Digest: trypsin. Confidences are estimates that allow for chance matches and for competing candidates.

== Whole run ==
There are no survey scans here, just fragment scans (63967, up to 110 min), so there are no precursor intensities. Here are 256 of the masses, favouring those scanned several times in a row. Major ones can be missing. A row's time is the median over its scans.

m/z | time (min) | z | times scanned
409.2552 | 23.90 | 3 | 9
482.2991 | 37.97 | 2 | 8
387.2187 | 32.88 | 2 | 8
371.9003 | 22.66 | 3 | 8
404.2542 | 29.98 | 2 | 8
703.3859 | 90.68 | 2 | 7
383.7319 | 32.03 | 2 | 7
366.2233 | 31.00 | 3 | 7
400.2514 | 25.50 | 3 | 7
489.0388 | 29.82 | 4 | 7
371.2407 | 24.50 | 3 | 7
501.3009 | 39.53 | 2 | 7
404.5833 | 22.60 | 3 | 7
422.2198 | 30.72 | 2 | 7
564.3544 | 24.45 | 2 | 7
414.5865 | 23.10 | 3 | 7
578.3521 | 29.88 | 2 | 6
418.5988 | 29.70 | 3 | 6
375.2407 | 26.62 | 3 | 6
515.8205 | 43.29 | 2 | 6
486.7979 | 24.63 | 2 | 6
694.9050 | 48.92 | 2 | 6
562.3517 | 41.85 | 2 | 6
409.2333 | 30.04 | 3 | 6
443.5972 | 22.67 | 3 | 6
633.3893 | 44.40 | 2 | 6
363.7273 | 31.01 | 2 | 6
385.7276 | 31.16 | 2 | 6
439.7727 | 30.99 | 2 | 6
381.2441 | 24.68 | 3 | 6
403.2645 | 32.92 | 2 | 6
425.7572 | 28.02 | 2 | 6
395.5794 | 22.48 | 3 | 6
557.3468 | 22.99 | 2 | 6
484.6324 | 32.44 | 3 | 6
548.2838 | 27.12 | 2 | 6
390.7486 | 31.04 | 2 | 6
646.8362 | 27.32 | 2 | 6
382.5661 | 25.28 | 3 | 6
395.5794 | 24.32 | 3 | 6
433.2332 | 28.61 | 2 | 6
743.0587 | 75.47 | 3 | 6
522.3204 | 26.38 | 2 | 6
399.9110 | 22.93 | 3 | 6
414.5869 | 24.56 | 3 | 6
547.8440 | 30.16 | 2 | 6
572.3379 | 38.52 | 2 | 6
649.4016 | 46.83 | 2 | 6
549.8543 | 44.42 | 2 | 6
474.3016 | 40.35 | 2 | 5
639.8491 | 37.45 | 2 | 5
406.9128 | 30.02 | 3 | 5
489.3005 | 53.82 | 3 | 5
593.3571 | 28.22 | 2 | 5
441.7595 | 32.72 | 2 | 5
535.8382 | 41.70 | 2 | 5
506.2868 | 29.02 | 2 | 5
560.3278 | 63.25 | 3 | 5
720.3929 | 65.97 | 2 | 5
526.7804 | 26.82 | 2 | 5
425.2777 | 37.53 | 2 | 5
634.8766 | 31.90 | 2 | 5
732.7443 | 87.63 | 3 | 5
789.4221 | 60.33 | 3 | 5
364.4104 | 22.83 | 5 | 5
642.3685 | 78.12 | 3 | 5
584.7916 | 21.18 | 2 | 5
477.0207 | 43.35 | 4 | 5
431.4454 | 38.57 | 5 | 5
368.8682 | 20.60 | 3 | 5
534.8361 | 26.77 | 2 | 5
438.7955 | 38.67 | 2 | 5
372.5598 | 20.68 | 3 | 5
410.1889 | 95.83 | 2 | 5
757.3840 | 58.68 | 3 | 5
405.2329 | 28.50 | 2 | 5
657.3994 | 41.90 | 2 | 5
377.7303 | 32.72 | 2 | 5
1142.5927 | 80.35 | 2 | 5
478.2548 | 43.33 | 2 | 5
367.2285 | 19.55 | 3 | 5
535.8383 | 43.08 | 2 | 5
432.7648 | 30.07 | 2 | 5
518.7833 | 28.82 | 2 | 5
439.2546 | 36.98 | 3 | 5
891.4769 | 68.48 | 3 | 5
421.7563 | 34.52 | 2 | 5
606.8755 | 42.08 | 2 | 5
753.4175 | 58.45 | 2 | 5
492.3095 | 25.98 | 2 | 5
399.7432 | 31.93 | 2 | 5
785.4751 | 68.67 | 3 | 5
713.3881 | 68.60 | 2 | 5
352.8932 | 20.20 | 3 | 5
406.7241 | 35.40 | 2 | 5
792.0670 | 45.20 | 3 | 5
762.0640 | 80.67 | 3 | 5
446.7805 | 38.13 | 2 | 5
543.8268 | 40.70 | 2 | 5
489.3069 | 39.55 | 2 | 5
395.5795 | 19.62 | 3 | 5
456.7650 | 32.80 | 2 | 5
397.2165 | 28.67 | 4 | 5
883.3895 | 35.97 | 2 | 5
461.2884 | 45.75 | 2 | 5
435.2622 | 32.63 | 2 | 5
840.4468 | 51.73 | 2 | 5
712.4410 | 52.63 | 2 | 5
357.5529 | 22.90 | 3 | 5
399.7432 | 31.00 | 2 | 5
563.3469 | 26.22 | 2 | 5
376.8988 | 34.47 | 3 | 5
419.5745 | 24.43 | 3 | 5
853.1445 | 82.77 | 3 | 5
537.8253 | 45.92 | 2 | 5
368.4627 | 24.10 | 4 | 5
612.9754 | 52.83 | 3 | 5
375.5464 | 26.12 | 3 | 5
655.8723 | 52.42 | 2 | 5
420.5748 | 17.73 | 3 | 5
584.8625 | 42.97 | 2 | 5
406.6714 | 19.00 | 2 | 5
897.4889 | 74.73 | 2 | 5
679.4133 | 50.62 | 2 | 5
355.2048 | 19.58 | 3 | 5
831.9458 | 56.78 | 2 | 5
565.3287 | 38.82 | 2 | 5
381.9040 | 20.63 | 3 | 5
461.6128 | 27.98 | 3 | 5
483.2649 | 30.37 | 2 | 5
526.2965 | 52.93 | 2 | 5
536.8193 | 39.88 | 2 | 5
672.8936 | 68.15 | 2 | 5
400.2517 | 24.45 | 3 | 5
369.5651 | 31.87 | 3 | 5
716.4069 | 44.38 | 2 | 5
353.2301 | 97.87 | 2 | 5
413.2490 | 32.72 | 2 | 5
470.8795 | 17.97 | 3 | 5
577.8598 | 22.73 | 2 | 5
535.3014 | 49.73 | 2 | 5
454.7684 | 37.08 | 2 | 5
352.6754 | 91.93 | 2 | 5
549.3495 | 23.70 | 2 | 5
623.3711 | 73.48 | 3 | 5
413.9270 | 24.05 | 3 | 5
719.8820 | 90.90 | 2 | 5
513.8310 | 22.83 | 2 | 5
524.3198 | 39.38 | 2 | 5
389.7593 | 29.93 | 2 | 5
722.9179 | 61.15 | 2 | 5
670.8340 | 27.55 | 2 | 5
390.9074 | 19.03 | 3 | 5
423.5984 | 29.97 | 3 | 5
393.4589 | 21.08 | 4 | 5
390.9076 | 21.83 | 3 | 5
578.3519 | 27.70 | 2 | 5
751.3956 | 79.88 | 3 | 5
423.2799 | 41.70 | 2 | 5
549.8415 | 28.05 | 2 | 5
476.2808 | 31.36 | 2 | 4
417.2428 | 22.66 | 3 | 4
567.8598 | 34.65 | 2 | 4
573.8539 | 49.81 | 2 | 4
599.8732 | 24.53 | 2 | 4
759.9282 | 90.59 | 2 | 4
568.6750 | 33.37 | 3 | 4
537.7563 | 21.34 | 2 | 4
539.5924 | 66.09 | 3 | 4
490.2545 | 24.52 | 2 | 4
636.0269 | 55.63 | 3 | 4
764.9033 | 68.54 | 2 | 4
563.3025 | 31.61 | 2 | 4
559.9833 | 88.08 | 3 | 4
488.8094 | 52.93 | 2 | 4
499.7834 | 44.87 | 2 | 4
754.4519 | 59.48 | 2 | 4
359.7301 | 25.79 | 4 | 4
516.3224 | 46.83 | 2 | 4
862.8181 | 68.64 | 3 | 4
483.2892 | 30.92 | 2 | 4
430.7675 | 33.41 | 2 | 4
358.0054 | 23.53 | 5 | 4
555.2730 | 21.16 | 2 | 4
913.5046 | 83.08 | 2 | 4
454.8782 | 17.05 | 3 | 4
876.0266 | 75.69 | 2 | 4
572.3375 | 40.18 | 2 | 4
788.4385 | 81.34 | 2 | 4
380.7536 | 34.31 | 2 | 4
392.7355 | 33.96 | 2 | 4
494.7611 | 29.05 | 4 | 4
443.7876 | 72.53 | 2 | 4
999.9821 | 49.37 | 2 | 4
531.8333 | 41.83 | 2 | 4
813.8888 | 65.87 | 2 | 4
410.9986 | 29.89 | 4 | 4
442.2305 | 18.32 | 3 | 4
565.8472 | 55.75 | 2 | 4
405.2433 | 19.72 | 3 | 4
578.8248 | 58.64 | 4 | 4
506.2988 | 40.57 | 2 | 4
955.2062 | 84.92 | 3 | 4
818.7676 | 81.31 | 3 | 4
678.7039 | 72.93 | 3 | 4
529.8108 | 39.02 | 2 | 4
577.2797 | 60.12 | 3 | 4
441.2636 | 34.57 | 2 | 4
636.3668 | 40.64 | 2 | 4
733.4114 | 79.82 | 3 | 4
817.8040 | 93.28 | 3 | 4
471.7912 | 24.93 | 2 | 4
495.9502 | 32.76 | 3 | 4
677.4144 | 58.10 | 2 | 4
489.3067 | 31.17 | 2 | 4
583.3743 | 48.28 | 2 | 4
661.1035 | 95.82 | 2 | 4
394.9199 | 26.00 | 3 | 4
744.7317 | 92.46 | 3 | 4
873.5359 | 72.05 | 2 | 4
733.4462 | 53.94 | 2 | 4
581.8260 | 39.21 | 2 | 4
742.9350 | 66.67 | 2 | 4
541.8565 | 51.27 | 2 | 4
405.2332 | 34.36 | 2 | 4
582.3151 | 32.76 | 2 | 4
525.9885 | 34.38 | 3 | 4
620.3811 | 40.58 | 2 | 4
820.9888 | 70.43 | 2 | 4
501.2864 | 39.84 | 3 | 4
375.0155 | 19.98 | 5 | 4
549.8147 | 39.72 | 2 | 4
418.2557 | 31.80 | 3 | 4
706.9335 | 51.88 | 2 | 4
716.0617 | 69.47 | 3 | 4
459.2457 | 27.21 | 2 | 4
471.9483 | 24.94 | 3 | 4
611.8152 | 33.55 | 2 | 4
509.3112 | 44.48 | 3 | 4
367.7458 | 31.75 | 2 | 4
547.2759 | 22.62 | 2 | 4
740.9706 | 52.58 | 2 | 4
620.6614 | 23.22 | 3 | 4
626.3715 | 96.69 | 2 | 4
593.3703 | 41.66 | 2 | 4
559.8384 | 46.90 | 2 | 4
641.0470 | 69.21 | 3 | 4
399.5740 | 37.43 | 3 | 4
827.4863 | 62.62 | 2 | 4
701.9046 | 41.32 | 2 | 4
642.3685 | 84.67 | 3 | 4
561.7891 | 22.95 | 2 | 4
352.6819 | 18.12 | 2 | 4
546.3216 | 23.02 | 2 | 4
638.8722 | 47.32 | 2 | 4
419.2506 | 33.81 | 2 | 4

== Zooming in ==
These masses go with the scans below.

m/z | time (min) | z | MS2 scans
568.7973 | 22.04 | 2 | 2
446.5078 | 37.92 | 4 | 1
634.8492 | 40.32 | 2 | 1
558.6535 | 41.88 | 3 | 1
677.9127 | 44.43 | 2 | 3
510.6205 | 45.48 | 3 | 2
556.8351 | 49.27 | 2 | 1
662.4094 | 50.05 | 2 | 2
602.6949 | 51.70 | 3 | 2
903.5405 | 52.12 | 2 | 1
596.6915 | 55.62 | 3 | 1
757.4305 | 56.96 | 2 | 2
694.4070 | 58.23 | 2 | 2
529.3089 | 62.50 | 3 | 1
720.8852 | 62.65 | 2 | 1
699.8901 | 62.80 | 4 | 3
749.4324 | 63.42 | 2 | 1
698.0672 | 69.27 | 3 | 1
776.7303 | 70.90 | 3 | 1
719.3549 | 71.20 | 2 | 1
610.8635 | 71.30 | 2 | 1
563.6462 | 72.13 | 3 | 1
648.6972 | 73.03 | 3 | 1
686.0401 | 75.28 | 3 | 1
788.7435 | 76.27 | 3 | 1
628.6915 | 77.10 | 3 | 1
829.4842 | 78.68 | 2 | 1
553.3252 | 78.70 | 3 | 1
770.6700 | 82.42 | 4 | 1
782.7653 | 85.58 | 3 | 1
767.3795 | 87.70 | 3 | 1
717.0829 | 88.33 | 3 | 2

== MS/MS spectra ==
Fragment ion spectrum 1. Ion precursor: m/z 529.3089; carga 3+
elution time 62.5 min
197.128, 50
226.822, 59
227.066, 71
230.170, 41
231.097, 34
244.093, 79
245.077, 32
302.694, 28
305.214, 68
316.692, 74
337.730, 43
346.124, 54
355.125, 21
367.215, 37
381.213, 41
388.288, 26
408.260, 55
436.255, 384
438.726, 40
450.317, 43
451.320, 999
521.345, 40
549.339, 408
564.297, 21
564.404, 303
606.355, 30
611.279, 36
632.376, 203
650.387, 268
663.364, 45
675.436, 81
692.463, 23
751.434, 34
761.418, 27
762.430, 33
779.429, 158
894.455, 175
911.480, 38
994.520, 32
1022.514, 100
Call: [+304.2071]-MLTEDQIK[+304.2071] (confident)
Assigned peaks: internal-ED-H2O 227.066 | internal-TE 231.097 | internal-DQ 244.093 | internal-ED 245.077 | whole tag 305.214 | internal-TED 346.124 | a1 408.260 | b1 436.255 | y1 451.320 | a2 521.345 | b2 549.339 | y2 564.404 | b3-H2O 632.376 | b3 650.387 | y3-NH3 675.436 | y3 692.463 | a4 751.434 | b4-H2O 761.418 | b4 779.429 | b5 894.455 | a6 994.520 | b6 1022.514

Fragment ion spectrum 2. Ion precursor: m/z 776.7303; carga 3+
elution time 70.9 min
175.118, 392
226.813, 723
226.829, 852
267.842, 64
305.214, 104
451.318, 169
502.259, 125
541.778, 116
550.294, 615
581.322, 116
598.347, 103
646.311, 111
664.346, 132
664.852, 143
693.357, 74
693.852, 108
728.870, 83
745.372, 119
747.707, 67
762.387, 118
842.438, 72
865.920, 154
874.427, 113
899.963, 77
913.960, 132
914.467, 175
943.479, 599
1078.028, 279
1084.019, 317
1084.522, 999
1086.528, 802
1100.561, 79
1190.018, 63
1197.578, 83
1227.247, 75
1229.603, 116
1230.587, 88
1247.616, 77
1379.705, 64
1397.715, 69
Call: [+304.2071]-FEW[+3.9949]TEIDRPSLGSPTER (fairly confident)
Assigned peaks: y1 175.118 | whole tag 305.214 | y4 502.259 | y10-NH3²⁺ 541.778 | y10²⁺ 550.294 | b2 581.322 | y6 646.311 | y12²⁺ 664.346 | y12²⁺ isotope 664.852 | b8²⁺ 693.357 | y13²⁺ 728.870 | y15-NH3²⁺ 865.920 | y15²⁺ 874.427 | b13²⁺ 913.960 | b13²⁺ isotope 914.467 | y9 943.479 | y11-NH3 1197.578 | b7 1229.603

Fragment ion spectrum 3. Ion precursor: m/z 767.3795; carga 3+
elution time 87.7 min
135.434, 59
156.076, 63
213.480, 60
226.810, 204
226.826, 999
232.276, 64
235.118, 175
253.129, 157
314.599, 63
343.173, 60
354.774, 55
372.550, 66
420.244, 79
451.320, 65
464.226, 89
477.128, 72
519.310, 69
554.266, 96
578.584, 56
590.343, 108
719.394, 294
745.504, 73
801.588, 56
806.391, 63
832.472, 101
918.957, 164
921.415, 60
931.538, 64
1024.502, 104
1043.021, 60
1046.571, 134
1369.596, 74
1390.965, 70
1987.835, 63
Call: [+304.2071]-DVAELVDWFDARDPNPH (confident)
Assigned peaks: y1 156.076 | y2-H2O 235.118 | y2 253.129 | internal-DAR 343.173 | b1 420.244 | y4 464.226 | b2 519.310 | b3 590.343 | b4 719.394 | y7 806.391 | b5 832.472 | b13²⁺ 918.957 | y8 921.415 | b6 931.538 | b15²⁺ 1024.502 | b7 1046.571 | y11 1369.596

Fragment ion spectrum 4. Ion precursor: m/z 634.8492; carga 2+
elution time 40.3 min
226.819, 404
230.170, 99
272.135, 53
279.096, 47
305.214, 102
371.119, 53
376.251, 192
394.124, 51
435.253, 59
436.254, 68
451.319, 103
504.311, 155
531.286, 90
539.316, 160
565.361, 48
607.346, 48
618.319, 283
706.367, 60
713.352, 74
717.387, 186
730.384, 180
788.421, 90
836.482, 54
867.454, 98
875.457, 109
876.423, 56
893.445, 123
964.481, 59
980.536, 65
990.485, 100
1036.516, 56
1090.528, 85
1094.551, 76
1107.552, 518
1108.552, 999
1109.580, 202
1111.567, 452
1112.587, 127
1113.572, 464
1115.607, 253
Call: [+304.2071]-AYPSSGLNR (confident)
Assigned peaks: y2-NH3 272.135 | whole tag 305.214 | b1 376.251 | b2 539.316 | y7-NH3 713.352 | y7 730.384 | b6 867.454 | y8-NH3 876.423 | y8 893.445 | b7 980.536

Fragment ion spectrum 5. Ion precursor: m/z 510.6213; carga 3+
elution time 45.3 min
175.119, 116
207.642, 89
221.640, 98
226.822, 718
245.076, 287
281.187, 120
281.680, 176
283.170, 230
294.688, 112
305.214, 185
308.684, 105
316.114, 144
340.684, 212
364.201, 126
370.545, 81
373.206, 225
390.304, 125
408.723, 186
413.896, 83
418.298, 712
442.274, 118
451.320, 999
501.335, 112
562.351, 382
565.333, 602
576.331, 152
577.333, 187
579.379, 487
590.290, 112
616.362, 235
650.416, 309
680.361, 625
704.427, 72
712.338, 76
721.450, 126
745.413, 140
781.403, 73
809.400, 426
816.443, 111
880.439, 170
Call: [+304.2071]-LM[+15.9949]DEAAQK[+304.2071] (confident)
Assigned peaks: internal-DE 245.076 | y2-NH3²⁺ 281.680 | whole tag 305.214 | internal-DEA 316.114 | a1 390.304 | b1 418.298 | y1 451.320 | b2-CH4SO 501.335 | y2-NH3 562.351 | b2 565.333 | y2 579.379 | b3-CH4SO 616.362 | y3 650.416 | b3 680.361 | y4-NH3 704.427 | y4 721.450 | a4 781.403 | b4 809.400 | b5-CH4SO 816.443 | b5 880.439

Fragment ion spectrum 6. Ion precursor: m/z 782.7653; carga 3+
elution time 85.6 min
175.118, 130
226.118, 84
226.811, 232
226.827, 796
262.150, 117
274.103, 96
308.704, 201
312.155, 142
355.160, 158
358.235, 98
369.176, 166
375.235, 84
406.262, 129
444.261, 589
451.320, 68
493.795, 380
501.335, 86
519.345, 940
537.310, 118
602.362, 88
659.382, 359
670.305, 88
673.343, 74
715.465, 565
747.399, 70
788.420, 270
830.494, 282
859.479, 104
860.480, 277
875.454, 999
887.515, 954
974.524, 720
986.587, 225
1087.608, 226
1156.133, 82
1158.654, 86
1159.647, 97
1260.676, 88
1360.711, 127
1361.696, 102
Call: [+304.2071]-TLPVN[+0.9840]GVSDALVSEGNLLSR (confident)
Assigned peaks: y1 175.118 | y2 262.150 | internal-SDA 274.103 | internal-PVN[+0.9840] 312.155 | internal-PVN[+0.9840]G 369.176 | y3 375.235 | b1 406.262 | b2-H2O 501.335 | b2 519.345 | y5 602.362 | y6 659.382 | b4 715.465 | y7 788.420 | b5 830.494 | y8 875.454 | b6 887.515 | y9 974.524 | b7 986.587 | y10 1087.608 | y11 1158.654 | y13 1360.711

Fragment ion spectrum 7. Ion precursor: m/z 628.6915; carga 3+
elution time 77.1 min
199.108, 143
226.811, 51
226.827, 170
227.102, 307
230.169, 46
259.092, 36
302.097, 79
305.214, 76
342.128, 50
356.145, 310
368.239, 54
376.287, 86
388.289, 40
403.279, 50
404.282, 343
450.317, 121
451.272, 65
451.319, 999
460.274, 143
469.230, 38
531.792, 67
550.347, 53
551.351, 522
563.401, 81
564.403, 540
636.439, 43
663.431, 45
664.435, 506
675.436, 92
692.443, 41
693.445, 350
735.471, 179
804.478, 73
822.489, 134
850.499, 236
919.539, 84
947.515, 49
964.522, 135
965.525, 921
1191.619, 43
Call: [+304.2071]-VFLADDPEEIK[+304.2071] (confident)
Assigned peaks: internal-PE-CO 199.108 | internal-PE 227.102 | internal-EE 259.092 | internal-ADD 302.097 | whole tag 305.214 | internal-DPE 342.128 | internal-PEE 356.145 | a1 376.287 | b1 404.282 | y5-H2O²⁺ 451.272 | y1 451.319 | y5²⁺ 460.274 | internal-PEEI 469.230 | b2 551.351 | y2 564.403 | a3 636.439 | b3 664.435 | y3-H2O 675.436 | y3 693.445 | b4 735.471 | y4-H2O 804.478 | y4 822.489 | b5 850.499 | y5 919.539 | b6-H2O 947.515 | b6 965.525 | b8 1191.619

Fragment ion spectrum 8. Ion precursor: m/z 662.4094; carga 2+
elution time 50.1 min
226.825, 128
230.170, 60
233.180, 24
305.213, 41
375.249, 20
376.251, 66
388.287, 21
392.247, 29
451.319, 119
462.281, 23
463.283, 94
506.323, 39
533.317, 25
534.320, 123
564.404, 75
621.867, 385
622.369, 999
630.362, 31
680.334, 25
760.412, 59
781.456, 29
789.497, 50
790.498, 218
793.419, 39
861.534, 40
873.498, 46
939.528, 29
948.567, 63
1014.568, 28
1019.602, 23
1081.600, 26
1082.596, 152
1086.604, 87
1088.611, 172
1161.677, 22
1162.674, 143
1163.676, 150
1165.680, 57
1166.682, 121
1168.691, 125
Call: [+304.2071]-ASAPELK[+304.2071] (confident)
Assigned peaks: whole tag 305.213 | b1 376.251 | y1 451.319 | b2 463.283 | a3 506.323 | b3 534.320 | y2 564.404 | b5 760.412 | y4 790.498 | y5 861.534 | b6 873.498 | y6 948.567

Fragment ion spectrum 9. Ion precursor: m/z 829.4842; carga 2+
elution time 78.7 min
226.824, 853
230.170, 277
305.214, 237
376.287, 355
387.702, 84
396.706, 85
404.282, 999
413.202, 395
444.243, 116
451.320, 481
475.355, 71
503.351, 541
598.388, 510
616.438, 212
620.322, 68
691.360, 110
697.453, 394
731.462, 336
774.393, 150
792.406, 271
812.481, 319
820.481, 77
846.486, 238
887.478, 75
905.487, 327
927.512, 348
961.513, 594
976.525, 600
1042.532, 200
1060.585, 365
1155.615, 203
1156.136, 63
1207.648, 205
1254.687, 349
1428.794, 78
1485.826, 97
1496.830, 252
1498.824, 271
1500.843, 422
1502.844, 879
Call: [+304.2071]-VVLDDDVFK[+304.2071] (confident)
Assigned peaks: whole tag 305.214 | a1 376.287 | b1 404.282 | y1 451.320 | a2 475.355 | b2 503.351 | y2 598.388 | b3 616.438 | y3 697.453 | b4 731.462 | y4 812.481 | precursor-H2O²⁺ 820.481 | b5 846.486 | y5 927.512 | b6 961.513 | y6 1042.532 | b7 1060.585 | y7 1155.615 | b8 1207.648 | y8 1254.687

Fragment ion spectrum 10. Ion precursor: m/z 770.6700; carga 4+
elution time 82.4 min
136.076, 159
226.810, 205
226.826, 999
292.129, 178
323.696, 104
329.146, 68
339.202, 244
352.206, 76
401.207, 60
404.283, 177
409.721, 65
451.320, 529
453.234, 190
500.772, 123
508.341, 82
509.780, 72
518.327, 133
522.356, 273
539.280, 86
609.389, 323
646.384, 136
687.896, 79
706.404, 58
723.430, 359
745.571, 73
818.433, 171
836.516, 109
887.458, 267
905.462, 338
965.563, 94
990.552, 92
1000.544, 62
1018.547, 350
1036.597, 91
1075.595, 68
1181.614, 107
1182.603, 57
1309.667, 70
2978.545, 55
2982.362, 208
Call: [+304.2071]-VNQGDSLYQIDPAPLQAELNSAK[+304.2071] (confident)
Assigned peaks: immonium Y 136.076 | internal-YQ 292.129 | internal-QAE 329.146 | internal-PLQ 339.202 | b1 404.283 | y1 451.320 | b2 518.327 | y2 522.356 | internal-PLQAE 539.280 | y3 609.389 | b3 646.384 | y10²⁺ 687.896 | y4-NH3 706.404 | y4 723.430 | b5 818.433 | y5 836.516 | b6-H2O 887.458 | b6 905.462 | y6 965.563 | a7 990.552 | b7-H2O 1000.544 | b7 1018.547 | y7 1036.597 | b8 1181.614 | b9 1309.667

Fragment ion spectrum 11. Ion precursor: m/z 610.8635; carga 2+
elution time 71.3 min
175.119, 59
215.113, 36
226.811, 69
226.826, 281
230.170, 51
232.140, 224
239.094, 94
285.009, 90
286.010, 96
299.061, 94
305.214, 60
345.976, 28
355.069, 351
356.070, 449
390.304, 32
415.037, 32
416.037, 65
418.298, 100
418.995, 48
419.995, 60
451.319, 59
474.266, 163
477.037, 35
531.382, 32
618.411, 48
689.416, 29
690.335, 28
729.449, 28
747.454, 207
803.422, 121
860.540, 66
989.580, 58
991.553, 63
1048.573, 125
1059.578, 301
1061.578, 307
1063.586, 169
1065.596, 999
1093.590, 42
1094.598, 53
Call: [+304.2071]-ILSEIEGR (confident)
Assigned peaks: y1 175.119 | y2-NH3 215.113 | y2 232.140 | whole tag 305.214 | a1 390.304 | b1 418.298 | y4 474.266 | b2 531.382 | b3 618.411 | y6 690.335 | b4-H2O 729.449 | b4 747.454 | y7 803.422 | b5 860.540 | b6 989.580

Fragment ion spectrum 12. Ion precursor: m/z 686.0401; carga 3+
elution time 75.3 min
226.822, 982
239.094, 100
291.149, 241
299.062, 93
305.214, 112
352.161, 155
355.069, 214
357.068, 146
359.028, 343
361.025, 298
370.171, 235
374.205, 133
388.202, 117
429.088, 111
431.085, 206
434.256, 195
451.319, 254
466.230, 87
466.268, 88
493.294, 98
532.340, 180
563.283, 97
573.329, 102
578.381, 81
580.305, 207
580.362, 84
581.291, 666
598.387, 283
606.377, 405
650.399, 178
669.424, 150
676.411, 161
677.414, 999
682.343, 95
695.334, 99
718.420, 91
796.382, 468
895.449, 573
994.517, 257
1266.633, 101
Call: [+304.2071]-EM[+15.9949]PPPPGVDFAFK[+304.2071] (confident)
Assigned peaks: whole tag 305.214 | b1 434.256 | y1 451.319 | y5²⁺ 466.268 | b2-H2O 563.283 | b2 581.291 | y2 598.387 | y3 669.424

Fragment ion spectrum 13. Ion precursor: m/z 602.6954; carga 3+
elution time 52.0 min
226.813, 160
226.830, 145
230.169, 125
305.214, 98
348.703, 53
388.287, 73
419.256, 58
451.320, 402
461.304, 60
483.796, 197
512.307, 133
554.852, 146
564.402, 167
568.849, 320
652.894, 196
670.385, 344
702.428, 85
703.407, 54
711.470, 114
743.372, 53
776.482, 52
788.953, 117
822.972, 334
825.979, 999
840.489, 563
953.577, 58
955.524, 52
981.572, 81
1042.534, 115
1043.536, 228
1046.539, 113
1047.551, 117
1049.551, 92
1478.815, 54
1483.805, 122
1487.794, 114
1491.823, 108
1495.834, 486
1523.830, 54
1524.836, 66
Call: [+304.2071]-NK[+304.2071]DGIPAVVER (confident)
Assigned peaks: whole tag 305.214 | b1 419.256 | b3²⁺ 483.796 | b4²⁺ 512.307 | b5²⁺ 568.849 | b7²⁺ 652.894 | y6 670.385 | b8²⁺ 702.428 | y8 840.489 | y9 955.524

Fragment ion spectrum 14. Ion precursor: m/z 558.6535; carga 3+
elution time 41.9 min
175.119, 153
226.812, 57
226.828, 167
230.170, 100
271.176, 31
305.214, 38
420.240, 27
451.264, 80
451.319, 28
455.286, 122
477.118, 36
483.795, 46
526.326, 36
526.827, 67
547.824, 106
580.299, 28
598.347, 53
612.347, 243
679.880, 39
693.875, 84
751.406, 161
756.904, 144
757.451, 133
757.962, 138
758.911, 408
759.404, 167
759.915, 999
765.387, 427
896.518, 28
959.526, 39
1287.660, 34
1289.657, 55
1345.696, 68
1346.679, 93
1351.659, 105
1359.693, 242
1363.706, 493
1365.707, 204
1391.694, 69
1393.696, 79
Call: [+304.2071]-GK[+304.2071]DGQEYLR (confident)
Assigned peaks: y1 175.119 | y2-NH3 271.176 | whole tag 305.214 | y3 451.264 | b3²⁺ 455.286 | b4²⁺ 483.795 | b5²⁺ 547.824 | b6²⁺ 612.347 | b7²⁺ 693.875 | y6 765.387

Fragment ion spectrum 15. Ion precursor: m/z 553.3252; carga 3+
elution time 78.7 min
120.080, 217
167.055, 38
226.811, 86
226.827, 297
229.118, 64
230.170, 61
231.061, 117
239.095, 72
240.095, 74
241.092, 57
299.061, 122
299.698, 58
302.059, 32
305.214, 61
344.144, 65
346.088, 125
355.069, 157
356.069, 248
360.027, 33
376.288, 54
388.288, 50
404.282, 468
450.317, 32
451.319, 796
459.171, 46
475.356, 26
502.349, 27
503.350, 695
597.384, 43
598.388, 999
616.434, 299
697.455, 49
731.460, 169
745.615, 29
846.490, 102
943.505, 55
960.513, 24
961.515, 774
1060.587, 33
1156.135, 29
The same neutral mass as scan 9, in a different charge state and at about the same time. The peaks in common include that scan's b3, b4, b5, b6, b7, y1, y2 and y3.
Call: [+304.2071]-VVLDDDVFK[+304.2071] (confident)
Assigned peaks: immonium F 120.080 | internal-LD 229.118 | internal-DD 231.061 | y2²⁺ 299.698 | whole tag 305.214 | internal-LDD 344.144 | internal-DDD 346.088 | a1 376.288 | b1 404.282 | y1 451.319 | internal-LDDD 459.171 | a2 475.356 | b2 503.350 | y2 598.388 | b3 616.434 | y3 697.455 | b4 731.460 | b5 846.490 | b6-H2O 943.505 | b6 961.515 | b7 1060.587

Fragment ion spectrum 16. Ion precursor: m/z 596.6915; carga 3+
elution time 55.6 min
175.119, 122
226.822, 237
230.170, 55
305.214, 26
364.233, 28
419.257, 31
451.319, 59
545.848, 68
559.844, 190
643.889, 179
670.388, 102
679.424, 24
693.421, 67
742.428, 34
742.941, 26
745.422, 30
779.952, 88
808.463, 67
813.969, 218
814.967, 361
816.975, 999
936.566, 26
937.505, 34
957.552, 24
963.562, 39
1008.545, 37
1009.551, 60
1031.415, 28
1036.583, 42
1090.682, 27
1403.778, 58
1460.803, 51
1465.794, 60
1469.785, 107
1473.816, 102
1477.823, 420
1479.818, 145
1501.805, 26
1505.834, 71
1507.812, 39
Against scan 13, this peptide measures about 18.01 Da lighter. Recurring here: that scan's b1 and y6. Shifted by that mass, divided by the ion's charge: that scan's b5²⁺ to 559.844, b7²⁺ to 643.889, b8²⁺ to 693.421, y9 to 937.505.
Call: [+304.2071]-NK[+304.2071]D[-18.0106]GIPAVVER (fairly confident)
Assigned peaks: y1 175.119 | whole tag 305.214 | b1 419.257 | b5²⁺ 559.844 | b7²⁺ 643.889 | y6 670.388 | b8²⁺ 693.421 | y9 937.505

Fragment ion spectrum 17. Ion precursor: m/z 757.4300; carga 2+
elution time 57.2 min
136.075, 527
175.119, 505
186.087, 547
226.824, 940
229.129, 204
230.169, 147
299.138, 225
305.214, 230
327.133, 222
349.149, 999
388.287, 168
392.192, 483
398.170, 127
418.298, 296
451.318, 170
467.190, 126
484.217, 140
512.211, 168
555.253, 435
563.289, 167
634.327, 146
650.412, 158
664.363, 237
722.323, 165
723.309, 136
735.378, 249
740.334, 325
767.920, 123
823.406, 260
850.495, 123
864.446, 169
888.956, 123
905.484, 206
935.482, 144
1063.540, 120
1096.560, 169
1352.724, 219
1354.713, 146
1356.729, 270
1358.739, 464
Against scan 5, this peptide measures about 16.00 Da lighter. Recurring here: scan 5's b1, y1 and y3. Shifted by that mass: scan 5's b3 to 664.363, b5 to 864.446.
Call: [+304.2071]-LMDEAAQK[+304.2071] (fairly confident)
Assigned peaks: whole tag 305.214 | b1 418.298 | y1 451.318 | y3 650.412 | b3 664.363 | y5 850.495 | b5 864.446 | b6 935.482 | b7 1063.540 | y7 1096.560

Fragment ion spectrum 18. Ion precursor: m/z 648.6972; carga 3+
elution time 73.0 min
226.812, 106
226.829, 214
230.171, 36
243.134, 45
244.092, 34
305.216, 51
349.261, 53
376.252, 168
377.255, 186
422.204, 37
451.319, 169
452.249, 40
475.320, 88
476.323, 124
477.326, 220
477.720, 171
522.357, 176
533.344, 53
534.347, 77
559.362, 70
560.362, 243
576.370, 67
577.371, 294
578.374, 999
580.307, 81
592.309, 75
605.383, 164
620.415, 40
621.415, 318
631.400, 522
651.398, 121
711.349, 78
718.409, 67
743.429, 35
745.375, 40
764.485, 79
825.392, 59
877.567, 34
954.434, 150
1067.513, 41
Call: [+304.2071]-M[+15.9949]QMNEIILEAK[+304.2071] (confident)
Assigned peaks: whole tag 305.216 | y1 451.319 | b1 452.249 | y2 522.357 | b2 580.307 | y3 651.398 | b3 711.349 | y4 764.485 | b4 825.392 | y5 877.567 | b5 954.434 | b6 1067.513

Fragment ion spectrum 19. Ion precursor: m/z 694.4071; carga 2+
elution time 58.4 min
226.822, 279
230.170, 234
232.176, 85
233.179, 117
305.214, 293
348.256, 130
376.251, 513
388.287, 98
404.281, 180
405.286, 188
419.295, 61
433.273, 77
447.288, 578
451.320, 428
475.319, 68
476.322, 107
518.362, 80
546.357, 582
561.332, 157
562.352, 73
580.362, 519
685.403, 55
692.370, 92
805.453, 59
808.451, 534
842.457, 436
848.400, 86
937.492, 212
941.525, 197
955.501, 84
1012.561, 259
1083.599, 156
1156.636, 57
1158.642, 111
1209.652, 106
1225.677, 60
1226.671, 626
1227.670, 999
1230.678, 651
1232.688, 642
Call: [+304.2071]-AAVFDEK[+304.2071] (fairly confident)
Assigned peaks: whole tag 305.214 | a1 348.256 | b1 376.251 | a2 419.295 | b2 447.288 | y1 451.320 | a3 518.362 | b3 546.357 | y2-H2O 562.352 | y2 580.362 | precursor-H2O²⁺ 685.403 | b5 808.451 | y4 842.457 | b6 937.492 | y5 941.525 | y6 1012.561

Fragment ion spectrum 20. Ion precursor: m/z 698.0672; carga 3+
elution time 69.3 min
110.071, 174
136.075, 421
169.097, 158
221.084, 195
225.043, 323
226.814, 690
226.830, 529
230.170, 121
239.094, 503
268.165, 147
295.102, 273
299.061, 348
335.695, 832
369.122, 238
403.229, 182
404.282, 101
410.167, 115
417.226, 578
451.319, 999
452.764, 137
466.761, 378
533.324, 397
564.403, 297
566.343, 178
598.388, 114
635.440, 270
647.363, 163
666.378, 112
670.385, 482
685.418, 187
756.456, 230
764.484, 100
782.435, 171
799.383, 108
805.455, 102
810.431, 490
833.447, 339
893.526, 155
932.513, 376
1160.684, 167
Call: [+304.2071]-VEHYVPAVEEAIK[+304.2071] (confident)
Assigned peaks: immonium H 110.071 | immonium Y 136.075 | internal-PA 169.097 | internal-VPA 268.165 | b3²⁺ 335.695 | b1 404.282 | b4²⁺ 417.226 | y1 451.319 | b5²⁺ 466.761 | b2 533.324 | y2 564.403 | y3 635.440 | b3 670.385 | y4 764.484 | a4 805.455 | b4 833.447 | y5 893.526 | b5 932.513 | y8 1160.684

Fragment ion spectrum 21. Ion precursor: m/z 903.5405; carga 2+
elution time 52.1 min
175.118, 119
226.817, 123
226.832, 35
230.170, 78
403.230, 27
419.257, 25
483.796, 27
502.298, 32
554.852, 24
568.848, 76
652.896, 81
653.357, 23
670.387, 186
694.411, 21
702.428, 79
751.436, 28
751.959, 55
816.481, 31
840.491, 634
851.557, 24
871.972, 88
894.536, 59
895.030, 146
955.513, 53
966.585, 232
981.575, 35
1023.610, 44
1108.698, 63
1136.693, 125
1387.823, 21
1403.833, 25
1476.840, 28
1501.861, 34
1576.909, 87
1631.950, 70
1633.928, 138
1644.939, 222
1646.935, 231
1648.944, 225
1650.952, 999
The same neutral mass as scan 13, in a different charge state and at about the same time. Shared peaks include that scan's b1, b5²⁺, b7²⁺, b8²⁺, y6, y8 and y9.
Call: [+304.2071]-NK[+304.2071]DGIPAVVER (confident)
Assigned peaks: y1 175.118 | y3 403.230 | b1 419.257 | y4 502.298 | b5²⁺ 568.848 | b7²⁺ 652.896 | y6-NH3 653.357 | y6 670.387 | y10²⁺ 694.411 | b8²⁺ 702.428 | b9²⁺ 751.959 | b10²⁺ 816.481 | y8 840.491 | b2 851.557 | precursor-H2O²⁺ 894.536 | precursor-NH3²⁺ 895.030 | y9 955.513 | b3 966.585 | b4 1023.610 | a5 1108.698 | b5 1136.693 | y10 1387.823 | b8 1403.833 | b10 1631.950

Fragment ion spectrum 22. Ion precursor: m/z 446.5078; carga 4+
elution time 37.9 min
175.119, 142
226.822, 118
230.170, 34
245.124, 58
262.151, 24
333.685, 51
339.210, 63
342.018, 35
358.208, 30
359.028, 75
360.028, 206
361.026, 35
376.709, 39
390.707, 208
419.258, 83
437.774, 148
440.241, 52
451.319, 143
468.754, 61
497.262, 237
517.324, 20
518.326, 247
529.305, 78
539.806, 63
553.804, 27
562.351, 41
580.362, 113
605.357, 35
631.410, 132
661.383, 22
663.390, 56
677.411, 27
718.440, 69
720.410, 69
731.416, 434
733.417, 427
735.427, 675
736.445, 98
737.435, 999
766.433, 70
Call: [+304.2071]-SHHNVGGLPEK[+304.2071] (confident)
Assigned peaks: b3²⁺ 333.685 | y3²⁺ 339.210 | b4²⁺ 390.707 | b5²⁺ 440.241 | y1 451.319 | b6²⁺ 468.754 | b7²⁺ 497.262 | b2 529.305 | b8²⁺ 553.804 | y2-H2O 562.351 | y2 580.362 | y3 677.411

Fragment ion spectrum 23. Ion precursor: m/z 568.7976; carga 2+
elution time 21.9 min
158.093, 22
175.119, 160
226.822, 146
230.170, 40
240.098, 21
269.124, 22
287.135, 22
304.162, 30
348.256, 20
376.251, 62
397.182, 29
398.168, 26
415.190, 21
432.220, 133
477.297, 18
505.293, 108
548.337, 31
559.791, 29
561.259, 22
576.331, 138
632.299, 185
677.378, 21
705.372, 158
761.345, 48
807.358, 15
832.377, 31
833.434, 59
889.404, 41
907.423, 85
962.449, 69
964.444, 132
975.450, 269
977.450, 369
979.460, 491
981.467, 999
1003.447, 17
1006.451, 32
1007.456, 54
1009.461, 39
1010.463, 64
Call: [+304.2071]-AEAEQER (confident)
Assigned peaks: y1-NH3 158.093 | y1 175.119 | y2-NH3 287.135 | y2 304.162 | a1 348.256 | b1 376.251 | y3-NH3 415.190 | y3 432.220 | a2 477.297 | b2 505.293 | a3 548.337 | precursor-H2O²⁺ 559.791 | y4 561.259 | b3 576.331 | y5 632.299 | a4 677.378 | b4 705.372 | y6 761.345 | b5 833.434

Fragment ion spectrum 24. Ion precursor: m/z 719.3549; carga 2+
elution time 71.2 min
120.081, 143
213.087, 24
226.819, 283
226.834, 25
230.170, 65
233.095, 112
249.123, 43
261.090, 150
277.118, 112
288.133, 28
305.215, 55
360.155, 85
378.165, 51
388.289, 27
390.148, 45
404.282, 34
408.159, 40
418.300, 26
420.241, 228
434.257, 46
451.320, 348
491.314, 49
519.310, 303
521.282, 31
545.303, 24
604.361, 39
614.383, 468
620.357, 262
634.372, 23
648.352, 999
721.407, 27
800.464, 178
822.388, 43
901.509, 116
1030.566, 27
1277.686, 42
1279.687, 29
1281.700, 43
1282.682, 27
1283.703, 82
Call: EMFETWYK[+304.2071] (confident)
Assigned peaks: immonium F 120.081 | a2 233.095 | b2 261.090 | whole tag 305.215 | internal-FET-H2O 360.155 | internal-FET 378.165 | b3-H2O 390.148 | b3 408.159 | y1 451.320 | y2 614.383 | y3 800.464 | y4 901.509

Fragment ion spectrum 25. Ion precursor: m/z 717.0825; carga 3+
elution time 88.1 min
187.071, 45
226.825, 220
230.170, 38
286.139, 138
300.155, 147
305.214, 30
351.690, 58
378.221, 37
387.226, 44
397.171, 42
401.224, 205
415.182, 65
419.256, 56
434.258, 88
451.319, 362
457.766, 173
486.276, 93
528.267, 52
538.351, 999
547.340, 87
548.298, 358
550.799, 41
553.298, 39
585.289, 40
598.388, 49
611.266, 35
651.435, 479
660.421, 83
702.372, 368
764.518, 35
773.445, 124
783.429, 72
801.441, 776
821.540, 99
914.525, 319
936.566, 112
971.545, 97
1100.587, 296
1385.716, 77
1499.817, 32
Call: [+304.2071]-NEPGVLGEIN[+0.9840]GLISK[+304.2071] (confident)
Assigned peaks: internal-GE 187.071 | internal-IN[+0.9840]G 286.139 | internal-LGE 300.155 | whole tag 305.214 | internal-GEIN[+0.9840] 415.182 | b1 419.256 | y1 451.319 | y2 538.351 | b2 548.298 | internal-PGVLGE 553.298 | y3 651.435 | b4 702.372 | y4 764.518 | a5 773.445 | b5-H2O 783.429 | b5 801.441 | y5 821.540 | b6 914.525 | y6 936.566 | b7 971.545 | b8 1100.587 | b11 1385.716

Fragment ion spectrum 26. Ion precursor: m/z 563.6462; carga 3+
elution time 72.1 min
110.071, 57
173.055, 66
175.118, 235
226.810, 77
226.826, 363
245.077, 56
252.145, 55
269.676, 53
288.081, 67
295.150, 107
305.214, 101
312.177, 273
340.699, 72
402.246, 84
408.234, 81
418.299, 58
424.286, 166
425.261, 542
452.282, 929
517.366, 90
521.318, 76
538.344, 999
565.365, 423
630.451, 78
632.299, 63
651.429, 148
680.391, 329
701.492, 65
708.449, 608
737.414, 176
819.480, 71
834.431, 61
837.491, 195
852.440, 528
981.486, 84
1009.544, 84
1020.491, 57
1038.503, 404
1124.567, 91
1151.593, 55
Call: [+304.2071]-FIDGDEGILLHR (confident)
Assigned peaks: immonium H 110.071 | internal-DG 173.055 | y1 175.118 | internal-DE 245.077 | y4²⁺ 269.676 | internal-DGD 288.081 | y2-NH3 295.150 | whole tag 305.214 | y2 312.177 | y3-NH3 408.234 | a1 424.286 | y3 425.261 | b1 452.282 | y4-NH3 521.318 | y4 538.344 | b2 565.365 | y5 651.429 | b3 680.391 | y6 708.449 | b4 737.414 | y7-H2O 819.480 | b5-H2O 834.431 | y7 837.491 | b5 852.440 | b6 981.486 | y9 1009.544 | b7-H2O 1020.491 | b7 1038.503 | y10 1124.567 | b8 1151.593

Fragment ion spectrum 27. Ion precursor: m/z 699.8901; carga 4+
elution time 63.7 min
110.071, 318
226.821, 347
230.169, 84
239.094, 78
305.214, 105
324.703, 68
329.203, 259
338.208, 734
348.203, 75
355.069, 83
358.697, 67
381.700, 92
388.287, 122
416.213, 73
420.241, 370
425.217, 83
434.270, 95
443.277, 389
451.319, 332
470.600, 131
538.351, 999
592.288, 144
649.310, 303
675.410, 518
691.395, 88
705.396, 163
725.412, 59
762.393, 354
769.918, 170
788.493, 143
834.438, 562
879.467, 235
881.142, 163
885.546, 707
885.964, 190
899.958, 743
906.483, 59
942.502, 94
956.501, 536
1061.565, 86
Call: [+304.2071]-N[+0.9840]GDGISQK[+304.2071]EEMIPLHSK[+304.2071] (confident)
Assigned peaks: immonium H 110.071 | whole tag 305.214 | y3-H2O²⁺ 329.203 | y3²⁺ 338.208 | internal-PLH 348.203 | b1 420.241 | y5-H2O²⁺ 434.270 | y5²⁺ 443.277 | y1 451.319 | y2 538.351 | b3 592.288 | b4 649.310 | y3 675.410 | internal-K[+304.2071]EE 691.395 | b8²⁺ 705.396 | b5 762.393 | b9²⁺ 769.918 | y4 788.493 | b10²⁺ 834.438 | y5 885.546 | b11²⁺ 899.958 | b12²⁺ 956.501 | b14²⁺ 1061.565

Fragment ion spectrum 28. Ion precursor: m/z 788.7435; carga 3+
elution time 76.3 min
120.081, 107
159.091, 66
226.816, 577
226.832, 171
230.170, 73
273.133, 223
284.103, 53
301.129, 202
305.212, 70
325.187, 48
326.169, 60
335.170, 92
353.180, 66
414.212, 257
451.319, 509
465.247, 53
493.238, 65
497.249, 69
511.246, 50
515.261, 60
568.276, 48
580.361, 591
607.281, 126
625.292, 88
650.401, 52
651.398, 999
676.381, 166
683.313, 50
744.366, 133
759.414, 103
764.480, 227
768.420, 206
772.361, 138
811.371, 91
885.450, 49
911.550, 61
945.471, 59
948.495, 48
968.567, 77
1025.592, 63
Call: NWLTADGAPGPTGTGGFIAEK[+304.2071] (confident)
Assigned peaks: immonium F 120.081 | immonium W 159.091 | a2 273.133 | b2-NH3 284.103 | b2 301.129 | whole tag 305.212 | internal-PGPT 353.180 | b3 414.212 | y1 451.319 | b4-H2O 497.249 | internal-PGPTGT 511.246 | b4 515.261 | y2 580.361 | y3 651.398 | b6-H2O 683.313 | y13-H2O²⁺ 759.414 | y4 764.480 | y13²⁺ 768.420 | b8-H2O 811.371 | y5 911.550 | y6 968.567 | y7 1025.592

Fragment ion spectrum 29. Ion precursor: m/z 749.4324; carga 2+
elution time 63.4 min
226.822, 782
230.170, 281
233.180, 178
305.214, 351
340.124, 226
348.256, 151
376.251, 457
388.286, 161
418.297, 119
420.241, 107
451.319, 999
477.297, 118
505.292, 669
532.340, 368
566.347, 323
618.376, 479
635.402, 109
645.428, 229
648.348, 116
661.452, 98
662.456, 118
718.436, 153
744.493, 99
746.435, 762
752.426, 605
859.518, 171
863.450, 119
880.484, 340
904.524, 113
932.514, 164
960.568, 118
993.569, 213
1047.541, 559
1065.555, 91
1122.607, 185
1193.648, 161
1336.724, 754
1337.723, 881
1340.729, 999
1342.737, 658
Call: [+304.2071]-AELQWDK[+304.2071] (leaning); else [+304.2071]-AEIQWDK[+304.2071] (doubtful)
Leucine and isoleucine cannot be told apart here.
Assigned peaks, assuming the first: whole tag 305.214 | a1 348.256 | b1 376.251 | y1 451.319 | a2 477.297 | b2 505.292 | y2 566.347 | b3 618.376 | a4 718.436 | b4 746.435 | y3 752.426 | y4-NH3 863.450 | y4 880.484 | a5 904.524 | b5 932.514 | y5 993.569 | b6 1047.541 | y6 1122.607

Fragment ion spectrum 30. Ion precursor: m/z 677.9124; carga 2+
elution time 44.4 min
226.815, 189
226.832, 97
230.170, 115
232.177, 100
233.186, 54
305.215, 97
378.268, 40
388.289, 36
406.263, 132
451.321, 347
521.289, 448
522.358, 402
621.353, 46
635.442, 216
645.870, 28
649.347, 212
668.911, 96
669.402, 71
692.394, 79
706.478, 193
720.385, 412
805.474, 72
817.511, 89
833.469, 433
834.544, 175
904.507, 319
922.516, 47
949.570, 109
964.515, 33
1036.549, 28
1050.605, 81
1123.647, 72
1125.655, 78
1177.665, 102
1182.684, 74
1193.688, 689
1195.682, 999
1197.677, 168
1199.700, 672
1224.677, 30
Call: [+304.2071]-TDQALAK[+304.2071] (confident)
Assigned peaks: whole tag 305.215 | a1 378.268 | b1 406.263 | y1 451.321 | b2 521.289 | y2 522.358 | a3 621.353 | y3 635.442 | b3 649.347 | precursor-H2O²⁺ 668.911 | precursor-NH3²⁺ 669.402 | a4 692.394 | y4 706.478 | b4 720.385 | a5 805.474 | y5-NH3 817.511 | b5 833.469 | y5 834.544 | b6 904.507 | y6 949.570

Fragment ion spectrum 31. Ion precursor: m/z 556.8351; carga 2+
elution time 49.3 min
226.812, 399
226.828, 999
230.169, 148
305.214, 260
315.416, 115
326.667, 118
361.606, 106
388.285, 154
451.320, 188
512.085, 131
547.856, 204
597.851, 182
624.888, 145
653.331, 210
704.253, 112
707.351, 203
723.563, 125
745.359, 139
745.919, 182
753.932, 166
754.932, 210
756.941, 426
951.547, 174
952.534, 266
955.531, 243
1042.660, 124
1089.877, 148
Call: no confident match

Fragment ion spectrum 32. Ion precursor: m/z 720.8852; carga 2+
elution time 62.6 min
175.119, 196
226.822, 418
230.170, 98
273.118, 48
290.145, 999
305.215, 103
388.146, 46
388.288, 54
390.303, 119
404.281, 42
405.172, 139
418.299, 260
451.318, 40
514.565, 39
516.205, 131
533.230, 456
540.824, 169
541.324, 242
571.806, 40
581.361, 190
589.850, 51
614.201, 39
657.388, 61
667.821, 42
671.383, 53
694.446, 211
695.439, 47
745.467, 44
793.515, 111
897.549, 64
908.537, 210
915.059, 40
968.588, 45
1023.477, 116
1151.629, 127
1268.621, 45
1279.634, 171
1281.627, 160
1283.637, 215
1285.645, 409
Call: [+304.2071]-IYLVDQN[+0.9840]DR (confident)
Assigned peaks: y1 175.119 | y2-NH3 273.118 | y2 290.145 | whole tag 305.215 | y3-NH3 388.146 | a1 390.303 | y3 405.172 | b1 418.299 | y4-NH3 516.205 | y4 533.230 | b2 581.361 | b3 694.446 | b4 793.515 | b5 908.537 | y8 1023.477 | b7 1151.629

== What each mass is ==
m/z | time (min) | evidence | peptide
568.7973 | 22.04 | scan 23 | [+304.2071]-AEAEQER
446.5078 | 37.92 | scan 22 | [+304.2071]-SHHNVGGLPEK[+304.2071]
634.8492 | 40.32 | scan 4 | [+304.2071]-AYPSSGLNR
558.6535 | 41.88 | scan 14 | [+304.2071]-GK[+304.2071]DGQEYLR
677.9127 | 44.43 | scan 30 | [+304.2071]-TDQALAK[+304.2071]
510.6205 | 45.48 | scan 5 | [+304.2071]-LM[+15.9949]DEAAQK[+304.2071]
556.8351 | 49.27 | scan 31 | unknown
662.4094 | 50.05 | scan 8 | [+304.2071]-ASAPELK[+304.2071]
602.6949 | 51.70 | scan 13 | [+304.2071]-NK[+304.2071]DGIPAVVER
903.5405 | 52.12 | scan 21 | [+304.2071]-NK[+304.2071]DGIPAVVER
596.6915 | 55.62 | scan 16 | [+304.2071]-NK[+304.2071]D[-18.0106]GIPAVVER
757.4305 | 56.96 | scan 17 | [+304.2071]-LMDEAAQK[+304.2071]
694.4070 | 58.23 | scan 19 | [+304.2071]-AAVFDEK[+304.2071]
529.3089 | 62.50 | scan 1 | [+304.2071]-MLTEDQIK[+304.2071]
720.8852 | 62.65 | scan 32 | [+304.2071]-IYLVDQN[+0.9840]DR
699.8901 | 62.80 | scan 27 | [+304.2071]-N[+0.9840]GDGISQK[+304.2071]EEMIPLHSK[+304.2071]
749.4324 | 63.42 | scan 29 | [+304.2071]-AELQWDK[+304.2071] (I or L uncertain)
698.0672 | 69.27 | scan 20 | [+304.2071]-VEHYVPAVEEAIK[+304.2071]
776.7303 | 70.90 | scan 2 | [+304.2071]-FEW[+3.9949]TEIDRPSLGSPTER
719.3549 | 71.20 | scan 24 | EMFETWYK[+304.2071]
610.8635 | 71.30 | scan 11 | [+304.2071]-ILSEIEGR
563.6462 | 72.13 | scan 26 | [+304.2071]-FIDGDEGILLHR
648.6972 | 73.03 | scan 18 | [+304.2071]-M[+15.9949]QMNEIILEAK[+304.2071]
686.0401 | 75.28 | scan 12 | [+304.2071]-EM[+15.9949]PPPPGVDFAFK[+304.2071]
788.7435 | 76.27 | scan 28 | NWLTADGAPGPTGTGGFIAEK[+304.2071]
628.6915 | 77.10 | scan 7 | [+304.2071]-VFLADDPEEIK[+304.2071]
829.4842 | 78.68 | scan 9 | [+304.2071]-VVLDDDVFK[+304.2071]
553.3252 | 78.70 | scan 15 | [+304.2071]-VVLDDDVFK[+304.2071]
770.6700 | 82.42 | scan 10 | [+304.2071]-VNQGDSLYQIDPAPLQAELNSAK[+304.2071]
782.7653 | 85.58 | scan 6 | [+304.2071]-TLPVN[+0.9840]GVSDALVSEGNLLSR
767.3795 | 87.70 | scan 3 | [+304.2071]-DVAELVDWFDARDPNPH
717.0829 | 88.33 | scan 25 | [+304.2071]-NEPGVLGEIN[+0.9840]GLISK[+304.2071]